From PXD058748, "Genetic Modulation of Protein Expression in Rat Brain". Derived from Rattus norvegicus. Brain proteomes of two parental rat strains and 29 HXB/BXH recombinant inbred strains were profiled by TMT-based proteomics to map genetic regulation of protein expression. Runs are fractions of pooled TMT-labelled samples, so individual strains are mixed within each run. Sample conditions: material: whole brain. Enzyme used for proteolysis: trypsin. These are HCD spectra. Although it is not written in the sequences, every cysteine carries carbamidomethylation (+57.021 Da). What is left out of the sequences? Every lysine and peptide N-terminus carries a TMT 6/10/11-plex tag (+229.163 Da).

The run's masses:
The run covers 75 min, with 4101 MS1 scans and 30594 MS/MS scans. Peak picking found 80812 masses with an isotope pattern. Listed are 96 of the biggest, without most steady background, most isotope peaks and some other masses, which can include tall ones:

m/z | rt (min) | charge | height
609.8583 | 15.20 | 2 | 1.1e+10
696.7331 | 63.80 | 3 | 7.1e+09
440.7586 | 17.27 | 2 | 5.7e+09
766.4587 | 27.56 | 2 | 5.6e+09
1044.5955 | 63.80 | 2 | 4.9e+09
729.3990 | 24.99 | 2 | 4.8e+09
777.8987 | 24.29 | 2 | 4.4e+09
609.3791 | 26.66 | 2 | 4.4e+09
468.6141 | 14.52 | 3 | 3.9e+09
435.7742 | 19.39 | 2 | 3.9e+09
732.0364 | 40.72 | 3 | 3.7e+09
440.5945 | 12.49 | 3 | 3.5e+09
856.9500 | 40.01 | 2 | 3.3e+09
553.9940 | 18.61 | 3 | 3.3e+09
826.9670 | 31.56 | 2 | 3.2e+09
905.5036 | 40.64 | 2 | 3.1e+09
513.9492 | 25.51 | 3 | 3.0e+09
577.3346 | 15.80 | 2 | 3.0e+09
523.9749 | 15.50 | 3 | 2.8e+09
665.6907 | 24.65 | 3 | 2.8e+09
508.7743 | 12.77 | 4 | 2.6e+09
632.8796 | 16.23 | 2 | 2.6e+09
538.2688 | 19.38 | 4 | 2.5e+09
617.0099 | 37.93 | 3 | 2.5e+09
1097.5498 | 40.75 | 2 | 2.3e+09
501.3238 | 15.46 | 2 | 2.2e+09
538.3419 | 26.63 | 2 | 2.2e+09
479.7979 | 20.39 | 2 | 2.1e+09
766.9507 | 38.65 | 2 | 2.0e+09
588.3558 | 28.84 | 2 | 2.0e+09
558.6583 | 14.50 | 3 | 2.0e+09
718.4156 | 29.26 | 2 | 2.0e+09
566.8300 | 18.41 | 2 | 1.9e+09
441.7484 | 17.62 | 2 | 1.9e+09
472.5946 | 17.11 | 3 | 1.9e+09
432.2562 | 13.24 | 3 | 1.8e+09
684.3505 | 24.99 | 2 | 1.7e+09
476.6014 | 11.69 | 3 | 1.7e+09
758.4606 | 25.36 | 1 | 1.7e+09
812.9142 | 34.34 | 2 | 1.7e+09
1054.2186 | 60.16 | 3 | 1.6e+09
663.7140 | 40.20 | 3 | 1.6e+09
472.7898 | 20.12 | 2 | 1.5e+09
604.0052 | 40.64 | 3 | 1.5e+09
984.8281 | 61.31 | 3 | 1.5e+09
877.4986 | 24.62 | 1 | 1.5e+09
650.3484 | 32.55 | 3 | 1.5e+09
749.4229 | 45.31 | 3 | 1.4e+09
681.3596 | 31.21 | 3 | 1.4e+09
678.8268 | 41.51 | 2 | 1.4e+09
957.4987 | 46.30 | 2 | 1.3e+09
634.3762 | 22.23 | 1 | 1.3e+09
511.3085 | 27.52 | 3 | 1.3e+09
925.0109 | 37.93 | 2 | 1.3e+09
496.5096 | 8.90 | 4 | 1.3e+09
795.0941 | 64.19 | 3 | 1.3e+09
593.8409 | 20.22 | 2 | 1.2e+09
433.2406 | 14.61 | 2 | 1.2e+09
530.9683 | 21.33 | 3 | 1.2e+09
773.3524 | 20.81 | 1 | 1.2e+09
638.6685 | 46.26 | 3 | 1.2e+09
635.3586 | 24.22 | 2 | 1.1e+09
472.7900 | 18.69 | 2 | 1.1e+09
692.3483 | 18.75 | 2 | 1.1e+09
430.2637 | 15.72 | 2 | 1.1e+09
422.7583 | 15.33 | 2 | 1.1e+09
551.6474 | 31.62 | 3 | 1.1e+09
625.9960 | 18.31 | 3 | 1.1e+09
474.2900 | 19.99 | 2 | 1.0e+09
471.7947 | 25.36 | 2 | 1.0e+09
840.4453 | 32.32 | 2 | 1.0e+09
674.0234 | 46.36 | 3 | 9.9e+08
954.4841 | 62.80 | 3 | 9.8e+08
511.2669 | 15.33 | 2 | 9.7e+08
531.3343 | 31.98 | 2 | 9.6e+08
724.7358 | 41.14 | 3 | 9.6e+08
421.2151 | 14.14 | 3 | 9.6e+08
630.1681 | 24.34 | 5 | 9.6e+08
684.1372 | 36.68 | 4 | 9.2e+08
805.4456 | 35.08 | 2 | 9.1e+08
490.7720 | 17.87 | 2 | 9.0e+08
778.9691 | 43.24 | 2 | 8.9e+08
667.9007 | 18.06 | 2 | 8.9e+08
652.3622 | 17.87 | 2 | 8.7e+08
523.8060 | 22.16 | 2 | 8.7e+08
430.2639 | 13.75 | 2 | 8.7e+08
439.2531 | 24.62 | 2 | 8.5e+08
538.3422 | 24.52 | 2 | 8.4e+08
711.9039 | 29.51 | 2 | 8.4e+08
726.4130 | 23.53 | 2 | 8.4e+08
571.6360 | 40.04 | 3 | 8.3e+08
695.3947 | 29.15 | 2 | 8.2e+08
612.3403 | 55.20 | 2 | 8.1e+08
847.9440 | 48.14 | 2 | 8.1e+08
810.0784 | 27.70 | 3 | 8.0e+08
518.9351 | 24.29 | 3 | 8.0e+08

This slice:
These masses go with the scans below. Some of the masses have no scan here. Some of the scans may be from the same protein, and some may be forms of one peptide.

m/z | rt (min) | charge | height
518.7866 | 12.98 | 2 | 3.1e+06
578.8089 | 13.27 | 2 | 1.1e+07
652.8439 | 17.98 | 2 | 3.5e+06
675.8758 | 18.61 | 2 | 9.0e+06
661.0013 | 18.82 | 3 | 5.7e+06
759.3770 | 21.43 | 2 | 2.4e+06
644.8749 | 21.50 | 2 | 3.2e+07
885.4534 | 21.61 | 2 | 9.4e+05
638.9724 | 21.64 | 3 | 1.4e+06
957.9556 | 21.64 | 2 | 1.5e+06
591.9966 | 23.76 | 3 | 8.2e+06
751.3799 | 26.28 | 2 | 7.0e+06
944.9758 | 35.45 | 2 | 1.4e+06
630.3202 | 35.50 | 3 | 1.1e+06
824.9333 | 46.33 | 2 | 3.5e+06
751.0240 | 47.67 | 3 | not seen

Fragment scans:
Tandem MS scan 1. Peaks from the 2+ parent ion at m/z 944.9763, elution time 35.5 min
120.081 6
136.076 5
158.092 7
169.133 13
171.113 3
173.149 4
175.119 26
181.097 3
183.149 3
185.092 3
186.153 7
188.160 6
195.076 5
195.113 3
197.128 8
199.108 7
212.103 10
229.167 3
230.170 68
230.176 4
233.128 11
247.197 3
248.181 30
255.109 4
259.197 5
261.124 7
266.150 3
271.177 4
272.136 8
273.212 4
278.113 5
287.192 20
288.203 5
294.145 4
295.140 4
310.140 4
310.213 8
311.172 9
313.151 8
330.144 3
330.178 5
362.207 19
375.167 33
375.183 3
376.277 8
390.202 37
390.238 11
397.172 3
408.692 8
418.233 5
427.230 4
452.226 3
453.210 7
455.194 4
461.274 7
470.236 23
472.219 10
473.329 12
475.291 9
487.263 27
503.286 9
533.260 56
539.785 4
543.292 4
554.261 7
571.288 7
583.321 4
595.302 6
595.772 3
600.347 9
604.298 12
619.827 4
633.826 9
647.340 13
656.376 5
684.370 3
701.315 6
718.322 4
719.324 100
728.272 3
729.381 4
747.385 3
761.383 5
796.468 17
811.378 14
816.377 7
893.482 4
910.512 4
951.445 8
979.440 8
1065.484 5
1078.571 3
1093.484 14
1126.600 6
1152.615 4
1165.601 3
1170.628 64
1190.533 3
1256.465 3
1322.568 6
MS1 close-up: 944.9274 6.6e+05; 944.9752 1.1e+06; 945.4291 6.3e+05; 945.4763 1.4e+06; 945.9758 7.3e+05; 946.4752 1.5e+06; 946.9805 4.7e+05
Proposed sequence: GMDADPYNPVLPTNR [confident, 99%]
Marked peaks: 136.076 = imm. Y | 158.092 = y1-17 | 169.133 = internal PV-28 | 171.113 = internal PT-28 | 175.119 = y1 | 181.097 = internal PT-18 | 197.128 = internal PV | 199.108 = internal PT | 212.103 = internal NP | 230.170 = intact tag | 233.128 = internal PY-28 | 259.197 = a1 | 261.124 = internal PY | 272.136 = y2-17 | 278.113 = internal YN | 287.192 = b1 | 295.140 = internal PTN-18 | 310.213 = internal PVL | 311.172 = internal NPV | 313.151 = internal PTN | 375.167 = internal PYN | 390.238 = a2 | 418.233 = b2 | 470.236 = y4-17 | 472.219 = internal PYNP | 487.263 = y4 | 533.260 = b3 | 571.288 = internal PYNPV | 583.321 = y5-17 | 600.347 = y5 | 604.298 = b4 | 684.370 = internal PYNPVL | 701.315 = b5-18 | 719.324 = b5 | 796.468 = y7 | 816.377 = b6 | 893.482 = y8-17 | 910.512 = y8 | 951.445 = a7 | 979.440 = b7 | 1065.484 = a8 | 1093.484 = b8 | 1152.615 = y10-18 | 1170.628 = y10 | 1190.533 = b9

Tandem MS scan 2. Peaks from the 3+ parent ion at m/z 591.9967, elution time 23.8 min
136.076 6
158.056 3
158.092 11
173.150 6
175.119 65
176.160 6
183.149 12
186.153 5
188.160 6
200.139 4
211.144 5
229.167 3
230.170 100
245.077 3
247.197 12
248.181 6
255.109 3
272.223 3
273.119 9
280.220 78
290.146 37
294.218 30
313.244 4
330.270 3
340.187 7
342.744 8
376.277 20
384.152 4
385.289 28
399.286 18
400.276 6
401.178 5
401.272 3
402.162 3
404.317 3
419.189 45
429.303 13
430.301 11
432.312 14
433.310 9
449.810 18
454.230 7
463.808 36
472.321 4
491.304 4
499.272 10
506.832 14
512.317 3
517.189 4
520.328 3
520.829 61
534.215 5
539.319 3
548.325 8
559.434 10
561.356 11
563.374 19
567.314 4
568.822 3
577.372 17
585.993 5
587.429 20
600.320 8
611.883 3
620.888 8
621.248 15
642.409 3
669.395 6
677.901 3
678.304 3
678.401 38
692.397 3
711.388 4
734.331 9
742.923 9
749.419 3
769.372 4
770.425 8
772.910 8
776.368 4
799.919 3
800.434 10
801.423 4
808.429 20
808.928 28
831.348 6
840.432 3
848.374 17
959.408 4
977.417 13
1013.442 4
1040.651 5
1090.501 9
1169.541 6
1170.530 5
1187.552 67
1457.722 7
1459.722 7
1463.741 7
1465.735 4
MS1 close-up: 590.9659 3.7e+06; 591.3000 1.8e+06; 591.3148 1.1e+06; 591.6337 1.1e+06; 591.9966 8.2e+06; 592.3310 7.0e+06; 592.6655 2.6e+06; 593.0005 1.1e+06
Proposed sequence: KPLENLSDEDR [confident, 99%]
Marked peaks: 158.092 = y1-17 | 175.119 = y1 | 183.149 = internal PL-28 | 211.144 = internal PL | 230.170 = intact tag | 245.077 = internal DE | 273.119 = y2-17 | 290.146 = y2 | 294.218 = b1^2+ | 340.187 = internal PLE | 342.744 = b2^2+ | 399.286 = b3^2+ | 401.178 = y3-18 | 402.162 = y3-17 | 419.189 = y3 | 454.230 = internal PLEN | 463.808 = b4^2+ | 512.317 = b5-17^2+ | 517.189 = y4-17 | 520.829 = b5^2+ | 534.215 = y4 | 559.434 = a1 | 567.314 = internal PLENL | 577.372 = b6^2+ | 585.993 = precursor-18^3+ | 587.429 = b1 | 611.883 = b7-18^2+ | 620.888 = b7^2+ | 621.248 = y5 | 669.395 = b8-18^2+ | 678.401 = b8^2+ | 734.331 = y6 | 742.923 = b9^2+ | 800.434 = b10^2+ | 831.348 = y7-17 | 848.374 = y7 | 959.408 = y8-18 | 977.417 = y8 | 1040.651 = b5 | 1090.501 = y9 | 1169.541 = y10-18 | 1170.530 = y10-17 | 1187.552 = y10

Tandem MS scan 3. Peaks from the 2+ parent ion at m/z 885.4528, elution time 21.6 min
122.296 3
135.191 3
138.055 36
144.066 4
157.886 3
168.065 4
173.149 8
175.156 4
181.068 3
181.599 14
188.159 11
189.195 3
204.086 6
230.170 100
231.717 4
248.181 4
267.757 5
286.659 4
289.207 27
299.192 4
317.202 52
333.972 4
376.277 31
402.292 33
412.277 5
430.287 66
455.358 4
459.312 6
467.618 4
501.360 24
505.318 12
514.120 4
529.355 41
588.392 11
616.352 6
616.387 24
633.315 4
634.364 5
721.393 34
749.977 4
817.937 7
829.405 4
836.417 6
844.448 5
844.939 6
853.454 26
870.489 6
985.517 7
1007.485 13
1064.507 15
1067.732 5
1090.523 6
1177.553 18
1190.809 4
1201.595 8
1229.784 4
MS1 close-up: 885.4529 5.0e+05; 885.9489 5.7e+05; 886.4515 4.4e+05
Proposed sequence: SLVSM[Oxidation]GNDSEEK [confident, 99%]
Marked peaks: 230.170 = intact tag | 289.207 = a1 | 317.202 = b1 | 376.277 = y1 | 402.292 = a2 | 412.277 = b2-18 | 430.287 = b2 | 501.360 = a3 | 505.318 = y2 | 529.355 = b3 | 588.392 = a4 | 616.352 = y3-18 | 616.387 = b4 | 634.364 = y3 | 721.393 = y4 | 836.417 = y5 | 853.454 = precursor-64^2+ | 870.489 = b7-64 | 985.517 = b8-64 | 1007.485 = y7 | 1090.523 = y8-64 | 1177.553 = y9-64 | 1201.595 = b10-64

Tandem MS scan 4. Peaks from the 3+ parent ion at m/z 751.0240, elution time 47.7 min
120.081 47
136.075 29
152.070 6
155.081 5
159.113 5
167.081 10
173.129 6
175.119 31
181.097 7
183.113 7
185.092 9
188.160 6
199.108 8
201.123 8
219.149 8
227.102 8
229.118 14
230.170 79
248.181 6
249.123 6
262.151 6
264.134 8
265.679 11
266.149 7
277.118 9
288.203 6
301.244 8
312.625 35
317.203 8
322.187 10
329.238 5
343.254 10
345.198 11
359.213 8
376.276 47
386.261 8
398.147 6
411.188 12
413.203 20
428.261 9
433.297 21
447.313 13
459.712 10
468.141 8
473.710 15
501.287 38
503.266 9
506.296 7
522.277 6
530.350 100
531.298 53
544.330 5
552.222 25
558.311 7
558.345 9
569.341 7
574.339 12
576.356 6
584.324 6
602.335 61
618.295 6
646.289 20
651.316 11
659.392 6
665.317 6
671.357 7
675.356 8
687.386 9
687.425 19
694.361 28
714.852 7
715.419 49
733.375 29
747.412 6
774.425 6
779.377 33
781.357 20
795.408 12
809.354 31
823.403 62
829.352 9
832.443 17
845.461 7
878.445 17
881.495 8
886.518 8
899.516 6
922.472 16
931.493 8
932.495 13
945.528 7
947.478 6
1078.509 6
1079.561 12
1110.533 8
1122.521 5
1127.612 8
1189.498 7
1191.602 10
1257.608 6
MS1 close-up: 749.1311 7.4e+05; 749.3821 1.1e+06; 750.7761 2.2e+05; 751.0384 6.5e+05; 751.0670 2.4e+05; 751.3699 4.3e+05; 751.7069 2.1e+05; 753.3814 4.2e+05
Proposed sequence: EYEQVLACSLEYCTTR [tentative, 55%]; alternatively none of these [tentative, 45%]
Marked peaks: 136.075 = imm. Y | 175.119 = y1 | 230.170 = intact tag | 359.213 = b1 | 522.277 = b2 | 651.316 = b3 | 779.377 = b4 | 829.352 = y6 | 878.445 = b5 | 1189.498 = y9

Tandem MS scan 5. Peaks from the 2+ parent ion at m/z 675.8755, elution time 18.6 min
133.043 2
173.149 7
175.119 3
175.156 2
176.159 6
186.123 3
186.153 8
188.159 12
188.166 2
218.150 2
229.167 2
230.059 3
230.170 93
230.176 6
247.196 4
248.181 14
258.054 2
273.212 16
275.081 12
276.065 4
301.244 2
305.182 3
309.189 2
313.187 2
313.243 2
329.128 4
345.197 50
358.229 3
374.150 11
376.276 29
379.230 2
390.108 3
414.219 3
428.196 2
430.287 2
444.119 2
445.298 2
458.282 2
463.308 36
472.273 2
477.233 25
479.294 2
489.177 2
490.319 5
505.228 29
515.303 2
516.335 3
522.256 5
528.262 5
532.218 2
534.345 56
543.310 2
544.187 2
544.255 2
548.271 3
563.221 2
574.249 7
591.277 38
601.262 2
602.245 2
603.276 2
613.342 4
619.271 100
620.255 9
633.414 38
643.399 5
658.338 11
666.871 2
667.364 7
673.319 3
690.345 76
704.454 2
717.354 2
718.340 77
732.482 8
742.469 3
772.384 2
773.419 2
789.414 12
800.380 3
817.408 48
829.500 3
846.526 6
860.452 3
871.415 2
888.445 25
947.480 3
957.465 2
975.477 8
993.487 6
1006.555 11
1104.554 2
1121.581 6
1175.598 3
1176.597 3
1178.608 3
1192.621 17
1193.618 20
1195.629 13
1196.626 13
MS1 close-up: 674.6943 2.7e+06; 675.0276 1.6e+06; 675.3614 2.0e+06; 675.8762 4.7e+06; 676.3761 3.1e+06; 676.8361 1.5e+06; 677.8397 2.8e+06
Proposed sequence: DCNVVASK [confident, 99%]
Marked peaks: 133.043 = imm. C(cam) | 230.170 = intact tag | 275.081 = internal CN | 313.187 = internal NVV | 345.197 = b1 | 358.229 = y5-17^2+ | 374.150 = internal CNV | 376.276 = y1 | 445.298 = y2-18 | 463.308 = y2 | 477.233 = a2 | 505.228 = b2 | 516.335 = y3-18 | 534.345 = y3 | 591.277 = a3 | 601.262 = b3-18 | 602.245 = b3-17 | 619.271 = b3 | 633.414 = y4 | 666.871 = precursor-18^2+ | 667.364 = precursor-17^2+ | 690.345 = a4 | 718.340 = b4 | 732.482 = y5 | 789.414 = a5 | 800.380 = b5-17 | 817.408 = b5 | 829.500 = y6-17 | 846.526 = y6 | 860.452 = a6 | 871.415 = b6-17 | 888.445 = b6 | 947.480 = a7 | 957.465 = b7-18 | 975.477 = b7 | 1006.555 = y7

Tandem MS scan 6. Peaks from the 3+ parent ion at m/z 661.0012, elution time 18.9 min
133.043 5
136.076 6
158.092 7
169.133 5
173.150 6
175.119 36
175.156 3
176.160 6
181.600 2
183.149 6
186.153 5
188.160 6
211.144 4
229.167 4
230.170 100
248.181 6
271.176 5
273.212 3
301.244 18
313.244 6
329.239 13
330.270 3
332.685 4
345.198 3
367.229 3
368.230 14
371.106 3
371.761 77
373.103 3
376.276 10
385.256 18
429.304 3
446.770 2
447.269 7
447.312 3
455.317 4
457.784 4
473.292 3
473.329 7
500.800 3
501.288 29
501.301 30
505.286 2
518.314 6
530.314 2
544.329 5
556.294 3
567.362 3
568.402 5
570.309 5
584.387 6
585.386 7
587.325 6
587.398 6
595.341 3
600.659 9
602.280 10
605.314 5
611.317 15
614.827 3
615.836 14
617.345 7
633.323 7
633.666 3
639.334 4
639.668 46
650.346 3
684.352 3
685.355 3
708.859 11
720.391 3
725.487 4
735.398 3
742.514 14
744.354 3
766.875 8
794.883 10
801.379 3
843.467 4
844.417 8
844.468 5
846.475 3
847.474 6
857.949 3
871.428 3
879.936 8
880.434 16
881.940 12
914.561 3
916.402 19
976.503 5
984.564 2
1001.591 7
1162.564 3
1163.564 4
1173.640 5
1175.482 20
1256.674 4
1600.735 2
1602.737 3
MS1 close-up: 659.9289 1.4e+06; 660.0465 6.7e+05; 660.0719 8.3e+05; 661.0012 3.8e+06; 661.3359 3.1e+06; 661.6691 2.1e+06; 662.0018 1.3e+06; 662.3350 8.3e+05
Proposed sequence: VGDCM[Oxidation]GDSGDKPLR [confident, 99%]
Marked peaks: 133.043 = imm. C(cam) | 158.092 = y1-17 | 175.119 = y1 | 230.170 = intact tag | 271.176 = y2-17 | 301.244 = a1 | 329.239 = b1 | 368.230 = y3-17 | 371.761 = y4^2+ | 385.256 = y3 | 457.784 = y6^2+ | 473.292 = a3 | 501.288 = b3 | 501.301 = y7^2+ | 530.314 = internal GDK | 568.402 = internal KPL | 587.325 = y9^2+ | 617.345 = internal SGDK | 639.668 = precursor-64^3+ | 725.487 = y4-17 | 742.514 = y4 | 744.354 = b5-64 | 801.379 = b6-64 | 914.561 = y6 | 916.402 = b7-64 | 984.564 = y7-17 | 1001.591 = y7 | 1173.640 = y9 | 1175.482 = b10-64 | 1256.674 = y10-64

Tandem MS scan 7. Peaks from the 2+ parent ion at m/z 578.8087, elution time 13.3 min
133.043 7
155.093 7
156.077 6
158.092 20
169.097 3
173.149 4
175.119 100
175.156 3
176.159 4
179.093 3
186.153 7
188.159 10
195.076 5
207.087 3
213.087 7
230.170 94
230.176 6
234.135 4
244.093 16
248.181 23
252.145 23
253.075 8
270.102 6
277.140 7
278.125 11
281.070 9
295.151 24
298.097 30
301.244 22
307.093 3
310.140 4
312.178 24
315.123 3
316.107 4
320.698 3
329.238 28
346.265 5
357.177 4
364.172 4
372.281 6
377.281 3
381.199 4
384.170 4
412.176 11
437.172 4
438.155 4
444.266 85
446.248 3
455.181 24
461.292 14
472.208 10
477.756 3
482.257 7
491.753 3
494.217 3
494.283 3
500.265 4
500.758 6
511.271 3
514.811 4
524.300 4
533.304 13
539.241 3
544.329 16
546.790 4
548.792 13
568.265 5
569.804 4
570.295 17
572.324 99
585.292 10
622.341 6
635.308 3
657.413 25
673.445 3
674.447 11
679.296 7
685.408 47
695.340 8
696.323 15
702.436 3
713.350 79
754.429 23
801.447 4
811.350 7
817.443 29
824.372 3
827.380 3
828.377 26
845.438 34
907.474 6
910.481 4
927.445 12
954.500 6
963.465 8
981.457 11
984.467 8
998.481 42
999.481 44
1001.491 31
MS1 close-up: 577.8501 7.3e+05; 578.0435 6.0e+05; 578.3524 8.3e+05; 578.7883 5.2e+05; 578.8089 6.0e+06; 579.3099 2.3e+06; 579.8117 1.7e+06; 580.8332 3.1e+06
Proposed sequence: VDQICHR [confident, 99%]
Marked peaks: 133.043 = imm. C(cam) | 158.092 = y1-17 | 175.119 = y1 | 230.170 = intact tag | 244.093 = internal DQ | 270.102 = internal CH-28 | 295.151 = y2-17 | 298.097 = internal CH | 301.244 = a1 | 312.178 = y2 | 329.238 = b1 | 357.177 = y5^2+ | 444.266 = b2 | 455.181 = y3-17 | 472.208 = y3 | 491.753 = b6^2+ | 539.241 = internal QICH | 544.329 = a3 | 568.265 = y4-17 | 569.804 = precursor-18^2+ | 570.295 = precursor-17^2+ | 572.324 = b3 | 585.292 = y4 | 657.413 = a4 | 685.408 = b4 | 696.323 = y5-17 | 713.350 = y5 | 811.350 = y6-17 | 817.443 = a5 | 828.377 = y6 | 845.438 = b5

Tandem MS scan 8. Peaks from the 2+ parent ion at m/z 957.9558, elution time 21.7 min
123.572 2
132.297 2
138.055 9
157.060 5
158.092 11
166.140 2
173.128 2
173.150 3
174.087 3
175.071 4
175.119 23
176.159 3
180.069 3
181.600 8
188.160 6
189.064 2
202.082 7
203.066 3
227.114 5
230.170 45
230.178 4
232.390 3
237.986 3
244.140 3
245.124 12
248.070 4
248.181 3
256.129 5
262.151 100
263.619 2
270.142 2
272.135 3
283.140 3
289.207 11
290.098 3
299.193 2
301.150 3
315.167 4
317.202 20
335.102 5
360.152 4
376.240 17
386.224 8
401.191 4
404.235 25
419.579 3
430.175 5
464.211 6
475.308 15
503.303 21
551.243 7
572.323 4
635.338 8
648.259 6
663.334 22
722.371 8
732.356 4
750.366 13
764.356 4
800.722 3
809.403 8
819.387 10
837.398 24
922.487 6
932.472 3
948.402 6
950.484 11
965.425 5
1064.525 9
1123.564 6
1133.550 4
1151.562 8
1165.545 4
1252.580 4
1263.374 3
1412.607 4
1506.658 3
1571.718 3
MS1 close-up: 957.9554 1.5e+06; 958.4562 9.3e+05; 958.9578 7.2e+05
Proposed sequence: SSVCSSLNSVNSSDSR [confident, 99%]
Marked peaks: 157.060 = internal SS-18 | 158.092 = y1-17 | 174.087 = internal NS-28 | 175.071 = internal SS | 175.119 = y1 | 202.082 = internal NS | 203.066 = internal SD | 230.170 = intact tag | 244.140 = y2-18 | 245.124 = y2-17 | 248.070 = internal CS | 262.151 = y2 | 283.140 = internal NSV-18 | 289.207 = a1 | 290.098 = internal SSD | 301.150 = internal NSV | 315.167 = internal SLN | 317.202 = b1 | 335.102 = internal CSS | 360.152 = y3-17 | 376.240 = a2 | 386.224 = b2-18 | 404.235 = b2 | 464.211 = y4 | 475.308 = a3 | 503.303 = b3 | 551.243 = y5 | 635.338 = a4 | 648.259 = y6-17 | 663.334 = b4 | 722.371 = a5 | 732.356 = b5-18 | 750.366 = b5 | 764.356 = y7 | 809.403 = a6 | 819.387 = b6-18 | 837.398 = b6 | 922.487 = a7 | 932.472 = b7-18 | 948.402 = y9-17 | 950.484 = b7 | 965.425 = y9 | 1064.525 = b8 | 1123.564 = a9 | 1133.550 = b9-18 | 1151.562 = b9 | 1165.545 = y11 | 1252.580 = y12 | 1412.607 = y13

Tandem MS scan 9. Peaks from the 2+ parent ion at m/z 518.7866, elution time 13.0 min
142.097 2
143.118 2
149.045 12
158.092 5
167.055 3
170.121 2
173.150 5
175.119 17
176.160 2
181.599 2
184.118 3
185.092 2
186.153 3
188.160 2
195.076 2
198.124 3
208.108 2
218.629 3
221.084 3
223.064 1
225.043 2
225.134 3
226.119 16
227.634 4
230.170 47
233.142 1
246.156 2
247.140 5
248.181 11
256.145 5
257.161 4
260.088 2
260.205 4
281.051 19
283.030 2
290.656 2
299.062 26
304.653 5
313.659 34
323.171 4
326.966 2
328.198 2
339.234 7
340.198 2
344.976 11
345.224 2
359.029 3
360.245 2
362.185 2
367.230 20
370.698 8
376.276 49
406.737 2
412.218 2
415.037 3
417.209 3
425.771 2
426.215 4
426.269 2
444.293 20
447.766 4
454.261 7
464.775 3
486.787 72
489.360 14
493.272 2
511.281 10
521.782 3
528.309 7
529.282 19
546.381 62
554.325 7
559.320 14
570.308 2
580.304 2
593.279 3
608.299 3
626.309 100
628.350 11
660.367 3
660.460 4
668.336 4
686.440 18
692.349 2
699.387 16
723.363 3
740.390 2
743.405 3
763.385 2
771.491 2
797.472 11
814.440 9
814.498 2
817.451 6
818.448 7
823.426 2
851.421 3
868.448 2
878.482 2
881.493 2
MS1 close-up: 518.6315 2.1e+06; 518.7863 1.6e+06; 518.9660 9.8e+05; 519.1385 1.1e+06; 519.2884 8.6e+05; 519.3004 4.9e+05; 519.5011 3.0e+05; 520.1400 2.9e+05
Proposed sequence: M[Oxidation]TDVAVR [fairly confident, 90%]
Marked peaks: 158.092 = y1-17 | 175.119 = y1 | 230.170 = intact tag | 257.161 = y2-17 | 328.198 = y3-17 | 345.224 = y3 | 444.293 = y4 | 486.787 = precursor-64^2+ | 529.282 = b3-64 | 559.320 = y5 | 593.279 = b3 | 628.350 = b4-64 | 660.367 = y6 | 692.349 = b4 | 699.387 = b5-64 | 763.385 = b5

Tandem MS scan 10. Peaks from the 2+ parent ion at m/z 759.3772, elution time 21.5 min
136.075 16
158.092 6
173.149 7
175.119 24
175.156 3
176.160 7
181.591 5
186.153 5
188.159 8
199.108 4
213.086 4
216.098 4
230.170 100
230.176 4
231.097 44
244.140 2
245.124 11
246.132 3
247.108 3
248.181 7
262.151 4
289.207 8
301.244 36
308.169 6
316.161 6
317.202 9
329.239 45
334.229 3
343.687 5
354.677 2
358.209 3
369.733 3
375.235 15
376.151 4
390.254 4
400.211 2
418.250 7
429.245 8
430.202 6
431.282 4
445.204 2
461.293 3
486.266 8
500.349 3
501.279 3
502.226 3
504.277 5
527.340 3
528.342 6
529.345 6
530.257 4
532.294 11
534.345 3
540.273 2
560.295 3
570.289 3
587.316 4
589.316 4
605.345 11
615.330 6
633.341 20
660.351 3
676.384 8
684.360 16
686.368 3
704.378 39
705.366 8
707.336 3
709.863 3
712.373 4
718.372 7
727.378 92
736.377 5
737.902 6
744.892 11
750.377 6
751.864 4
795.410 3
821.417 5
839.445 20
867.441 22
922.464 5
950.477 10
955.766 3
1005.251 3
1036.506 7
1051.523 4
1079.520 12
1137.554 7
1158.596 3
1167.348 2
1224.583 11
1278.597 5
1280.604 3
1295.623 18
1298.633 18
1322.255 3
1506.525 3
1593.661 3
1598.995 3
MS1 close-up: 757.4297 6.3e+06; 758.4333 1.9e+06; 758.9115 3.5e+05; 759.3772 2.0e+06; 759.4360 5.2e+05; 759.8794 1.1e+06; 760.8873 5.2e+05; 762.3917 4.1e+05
Proposed sequence: STNTAYM[Oxidation]ELSR [confident, 99%]
Marked peaks: 136.075 = imm. Y | 158.092 = y1-17 | 175.119 = y1 | 230.170 = intact tag | 244.140 = y2-18 | 245.124 = y2-17 | 262.151 = y2 | 289.207 = a1 | 317.202 = b1 | 358.209 = y3-17 | 375.235 = y3 | 390.254 = a2 | 418.250 = b2 | 486.266 = y4-18 | 504.277 = y4 | 532.294 = b3 | 587.316 = y5-64 | 605.345 = a4 | 615.330 = b4-18 | 633.341 = b4 | 676.384 = a5 | 686.368 = b5-18 | 704.378 = b5 | 727.378 = precursor-64^2+ | 750.377 = precursor-18^2+ | 821.417 = y7-64 | 839.445 = a6 | 867.441 = b6 | 922.464 = y8-64 | 950.477 = b7-64 | 1036.506 = y9-64 | 1079.520 = b8-64 | 1137.554 = y10-64

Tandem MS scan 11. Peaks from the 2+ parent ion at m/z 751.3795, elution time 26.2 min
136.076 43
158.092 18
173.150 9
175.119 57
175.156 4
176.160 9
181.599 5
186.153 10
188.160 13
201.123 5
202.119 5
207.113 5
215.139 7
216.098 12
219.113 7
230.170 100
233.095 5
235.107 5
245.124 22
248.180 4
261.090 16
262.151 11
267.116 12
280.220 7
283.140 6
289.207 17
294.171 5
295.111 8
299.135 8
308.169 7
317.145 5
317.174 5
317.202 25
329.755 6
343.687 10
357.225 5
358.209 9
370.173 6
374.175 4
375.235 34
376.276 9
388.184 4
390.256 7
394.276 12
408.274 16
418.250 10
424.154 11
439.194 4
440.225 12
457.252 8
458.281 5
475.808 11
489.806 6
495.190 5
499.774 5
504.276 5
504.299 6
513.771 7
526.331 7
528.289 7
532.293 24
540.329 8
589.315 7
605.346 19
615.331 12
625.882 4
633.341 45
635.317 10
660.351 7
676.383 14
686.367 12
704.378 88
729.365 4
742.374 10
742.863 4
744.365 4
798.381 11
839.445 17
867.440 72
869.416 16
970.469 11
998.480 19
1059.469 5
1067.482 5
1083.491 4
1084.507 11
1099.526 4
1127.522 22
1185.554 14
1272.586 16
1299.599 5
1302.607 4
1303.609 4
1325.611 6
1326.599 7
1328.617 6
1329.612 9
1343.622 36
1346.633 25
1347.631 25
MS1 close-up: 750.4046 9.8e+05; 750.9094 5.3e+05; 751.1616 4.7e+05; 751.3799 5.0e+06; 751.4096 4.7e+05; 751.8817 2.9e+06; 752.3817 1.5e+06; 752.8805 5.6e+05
Compared with scan 10, the neutral mass is about 16.00 Da lighter. Shared peaks include that scan's b3, b4, b5, b6, y1, y2, y3 and y4.
Proposed sequence: STNTAYMELSR [confident, 99%]
Marked peaks: 136.076 = imm. Y | 158.092 = y1-17 | 175.119 = y1 | 201.123 = internal LS | 207.113 = internal AY-28 | 216.098 = internal TN | 230.170 = intact tag | 233.095 = internal ME-28 | 235.107 = internal AY | 245.124 = y2-17 | 261.090 = internal ME | 262.151 = y2 | 267.116 = internal YM-28 | 289.207 = a1 | 295.111 = internal YM | 299.135 = internal TNT-18 | 317.145 = internal TNT | 317.202 = b1 | 357.225 = y3-18 | 358.209 = y3-17 | 374.175 = internal MEL | 375.235 = y3 | 388.184 = internal TNTA | 390.256 = a2 | 418.250 = b2 | 424.154 = internal YME | 495.190 = internal AYME | 504.276 = y4 | 504.299 = a3 | 532.293 = b3 | 605.346 = a4 | 615.331 = b4-18 | 633.341 = b4 | 635.317 = y5 | 676.383 = a5 | 686.367 = b5-18 | 704.378 = b5 | 742.374 = precursor-18^2+ | 742.863 = precursor-17^2+ | 798.381 = y6 | 839.445 = a6 | 867.440 = b6 | 869.416 = y7 | 970.469 = y8 | 998.480 = b7 | 1067.482 = y9-17 | 1084.507 = y9 | 1099.526 = a8 | 1127.522 = b8 | 1185.554 = y10
Likely co-fragmented peptide: KVEYTLGEESEAPGQR (3+, m/z 751.07): 457.252 = y4 | 528.289 = y5 | 744.365 = y7 | 1059.469 = y10

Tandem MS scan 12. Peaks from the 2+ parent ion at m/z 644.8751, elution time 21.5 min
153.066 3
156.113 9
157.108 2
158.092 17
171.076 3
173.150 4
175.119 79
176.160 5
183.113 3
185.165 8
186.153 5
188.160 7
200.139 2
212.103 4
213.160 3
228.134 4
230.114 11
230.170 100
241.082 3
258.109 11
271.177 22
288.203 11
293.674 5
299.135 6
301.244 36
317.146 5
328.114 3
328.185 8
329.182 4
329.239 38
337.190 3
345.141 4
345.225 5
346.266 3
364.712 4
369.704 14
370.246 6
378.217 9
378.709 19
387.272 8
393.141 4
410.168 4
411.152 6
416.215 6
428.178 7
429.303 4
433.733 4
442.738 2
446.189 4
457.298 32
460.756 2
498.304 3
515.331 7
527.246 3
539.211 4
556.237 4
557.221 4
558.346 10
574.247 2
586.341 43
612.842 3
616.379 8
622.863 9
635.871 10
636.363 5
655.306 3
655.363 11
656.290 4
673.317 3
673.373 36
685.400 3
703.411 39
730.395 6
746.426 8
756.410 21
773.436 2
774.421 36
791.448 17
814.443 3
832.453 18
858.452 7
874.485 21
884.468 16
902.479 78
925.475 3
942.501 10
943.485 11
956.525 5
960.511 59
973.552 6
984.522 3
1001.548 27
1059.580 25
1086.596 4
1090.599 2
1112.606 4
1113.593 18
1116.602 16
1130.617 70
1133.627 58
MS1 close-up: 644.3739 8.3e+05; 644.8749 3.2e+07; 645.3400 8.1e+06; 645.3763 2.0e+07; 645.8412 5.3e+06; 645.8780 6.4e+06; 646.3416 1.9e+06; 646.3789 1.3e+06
Proposed sequence: VQESTQVLR [confident, 99%]
Marked peaks: 157.108 = y1-18 | 158.092 = y1-17 | 175.119 = y1 | 185.165 = internal VL-28 | 200.139 = internal QV-28 | 212.103 = internal TQ-18 | 213.160 = internal VL | 228.134 = internal QV | 230.114 = internal TQ | 230.170 = intact tag | 258.109 = internal QE | 271.177 = y2-17 | 288.203 = y2 | 299.135 = internal STQ-18 | 301.244 = a1 | 317.146 = internal STQ | 329.182 = internal TQV | 329.239 = b1 | 345.141 = internal QES | 370.246 = y3-17 | 387.272 = y3 | 416.215 = internal STQV | 429.303 = a2 | 446.189 = internal QEST | 457.298 = b2 | 498.304 = y4-17 | 515.331 = y4 | 558.346 = a3 | 586.341 = b3 | 616.379 = y5 | 635.871 = precursor-18^2+ | 636.363 = precursor-17^2+ | 655.363 = b4-18 | 673.373 = b4 | 685.400 = y6-18 | 703.411 = y6 | 746.426 = a5 | 756.410 = b5-18 | 774.421 = b5 | 814.443 = y7-18 | 832.453 = y7 | 874.485 = a6 | 884.468 = b6-18 | 902.479 = b6 | 942.501 = y8-18 | 943.485 = y8-17 | 960.511 = y8 | 973.552 = a7 | 984.522 = b7-17 | 1001.548 = b7

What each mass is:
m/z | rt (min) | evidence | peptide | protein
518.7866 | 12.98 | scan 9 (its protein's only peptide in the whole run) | M[Oxidation]TDVAVR | Spats2 (rests on one peptide)
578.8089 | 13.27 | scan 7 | VDQICHR | Sae1
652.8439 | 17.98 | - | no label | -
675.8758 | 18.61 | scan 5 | DCNVVASK | Bltp3a
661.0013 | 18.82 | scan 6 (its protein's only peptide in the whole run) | VGDCM[Oxidation]GDSGDKPLR | Slc20a1 (rests on one peptide)
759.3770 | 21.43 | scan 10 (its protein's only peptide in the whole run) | STNTAYM[Oxidation]ELSR | Ig-like domain-containing protein (A0ABK0LGP7) (rests on one peptide)
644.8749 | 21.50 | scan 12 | VQESTQVLR | Fmnl2
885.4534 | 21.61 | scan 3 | SLVSM[Oxidation]GNDSEEK | Zzef1
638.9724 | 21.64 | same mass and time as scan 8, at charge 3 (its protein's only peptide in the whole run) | SSVCSSLNSVNSSDSR | Mtss1 (rests on one peptide)
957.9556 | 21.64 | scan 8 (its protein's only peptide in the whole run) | SSVCSSLNSVNSSDSR | Mtss1 (rests on one peptide)
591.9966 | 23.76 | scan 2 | KPLENLSDEDR | Fmnl2
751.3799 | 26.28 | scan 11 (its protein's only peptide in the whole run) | STNTAYMELSR | Ig-like domain-containing protein (A0ABK0LGP7) (rests on one peptide)
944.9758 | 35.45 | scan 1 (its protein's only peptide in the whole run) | GMDADPYNPVLPTNR | Rpap3 (rests on one peptide)
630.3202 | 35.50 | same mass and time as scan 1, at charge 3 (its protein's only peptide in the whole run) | GMDADPYNPVLPTNR | Rpap3 (rests on one peptide)
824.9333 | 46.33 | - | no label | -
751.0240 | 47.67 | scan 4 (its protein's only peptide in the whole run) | EYEQVLACSLEYCTTR (uncertain) | Ccdc141, if the peptide is right (rests on one peptide)

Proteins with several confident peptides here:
- Scans 2 and 12: 2 peptides of Formin-like 2 (Fmnl2, A0ABK0LBX3). These scans cover residues 100-108 and 763-773 of its 1098 residues.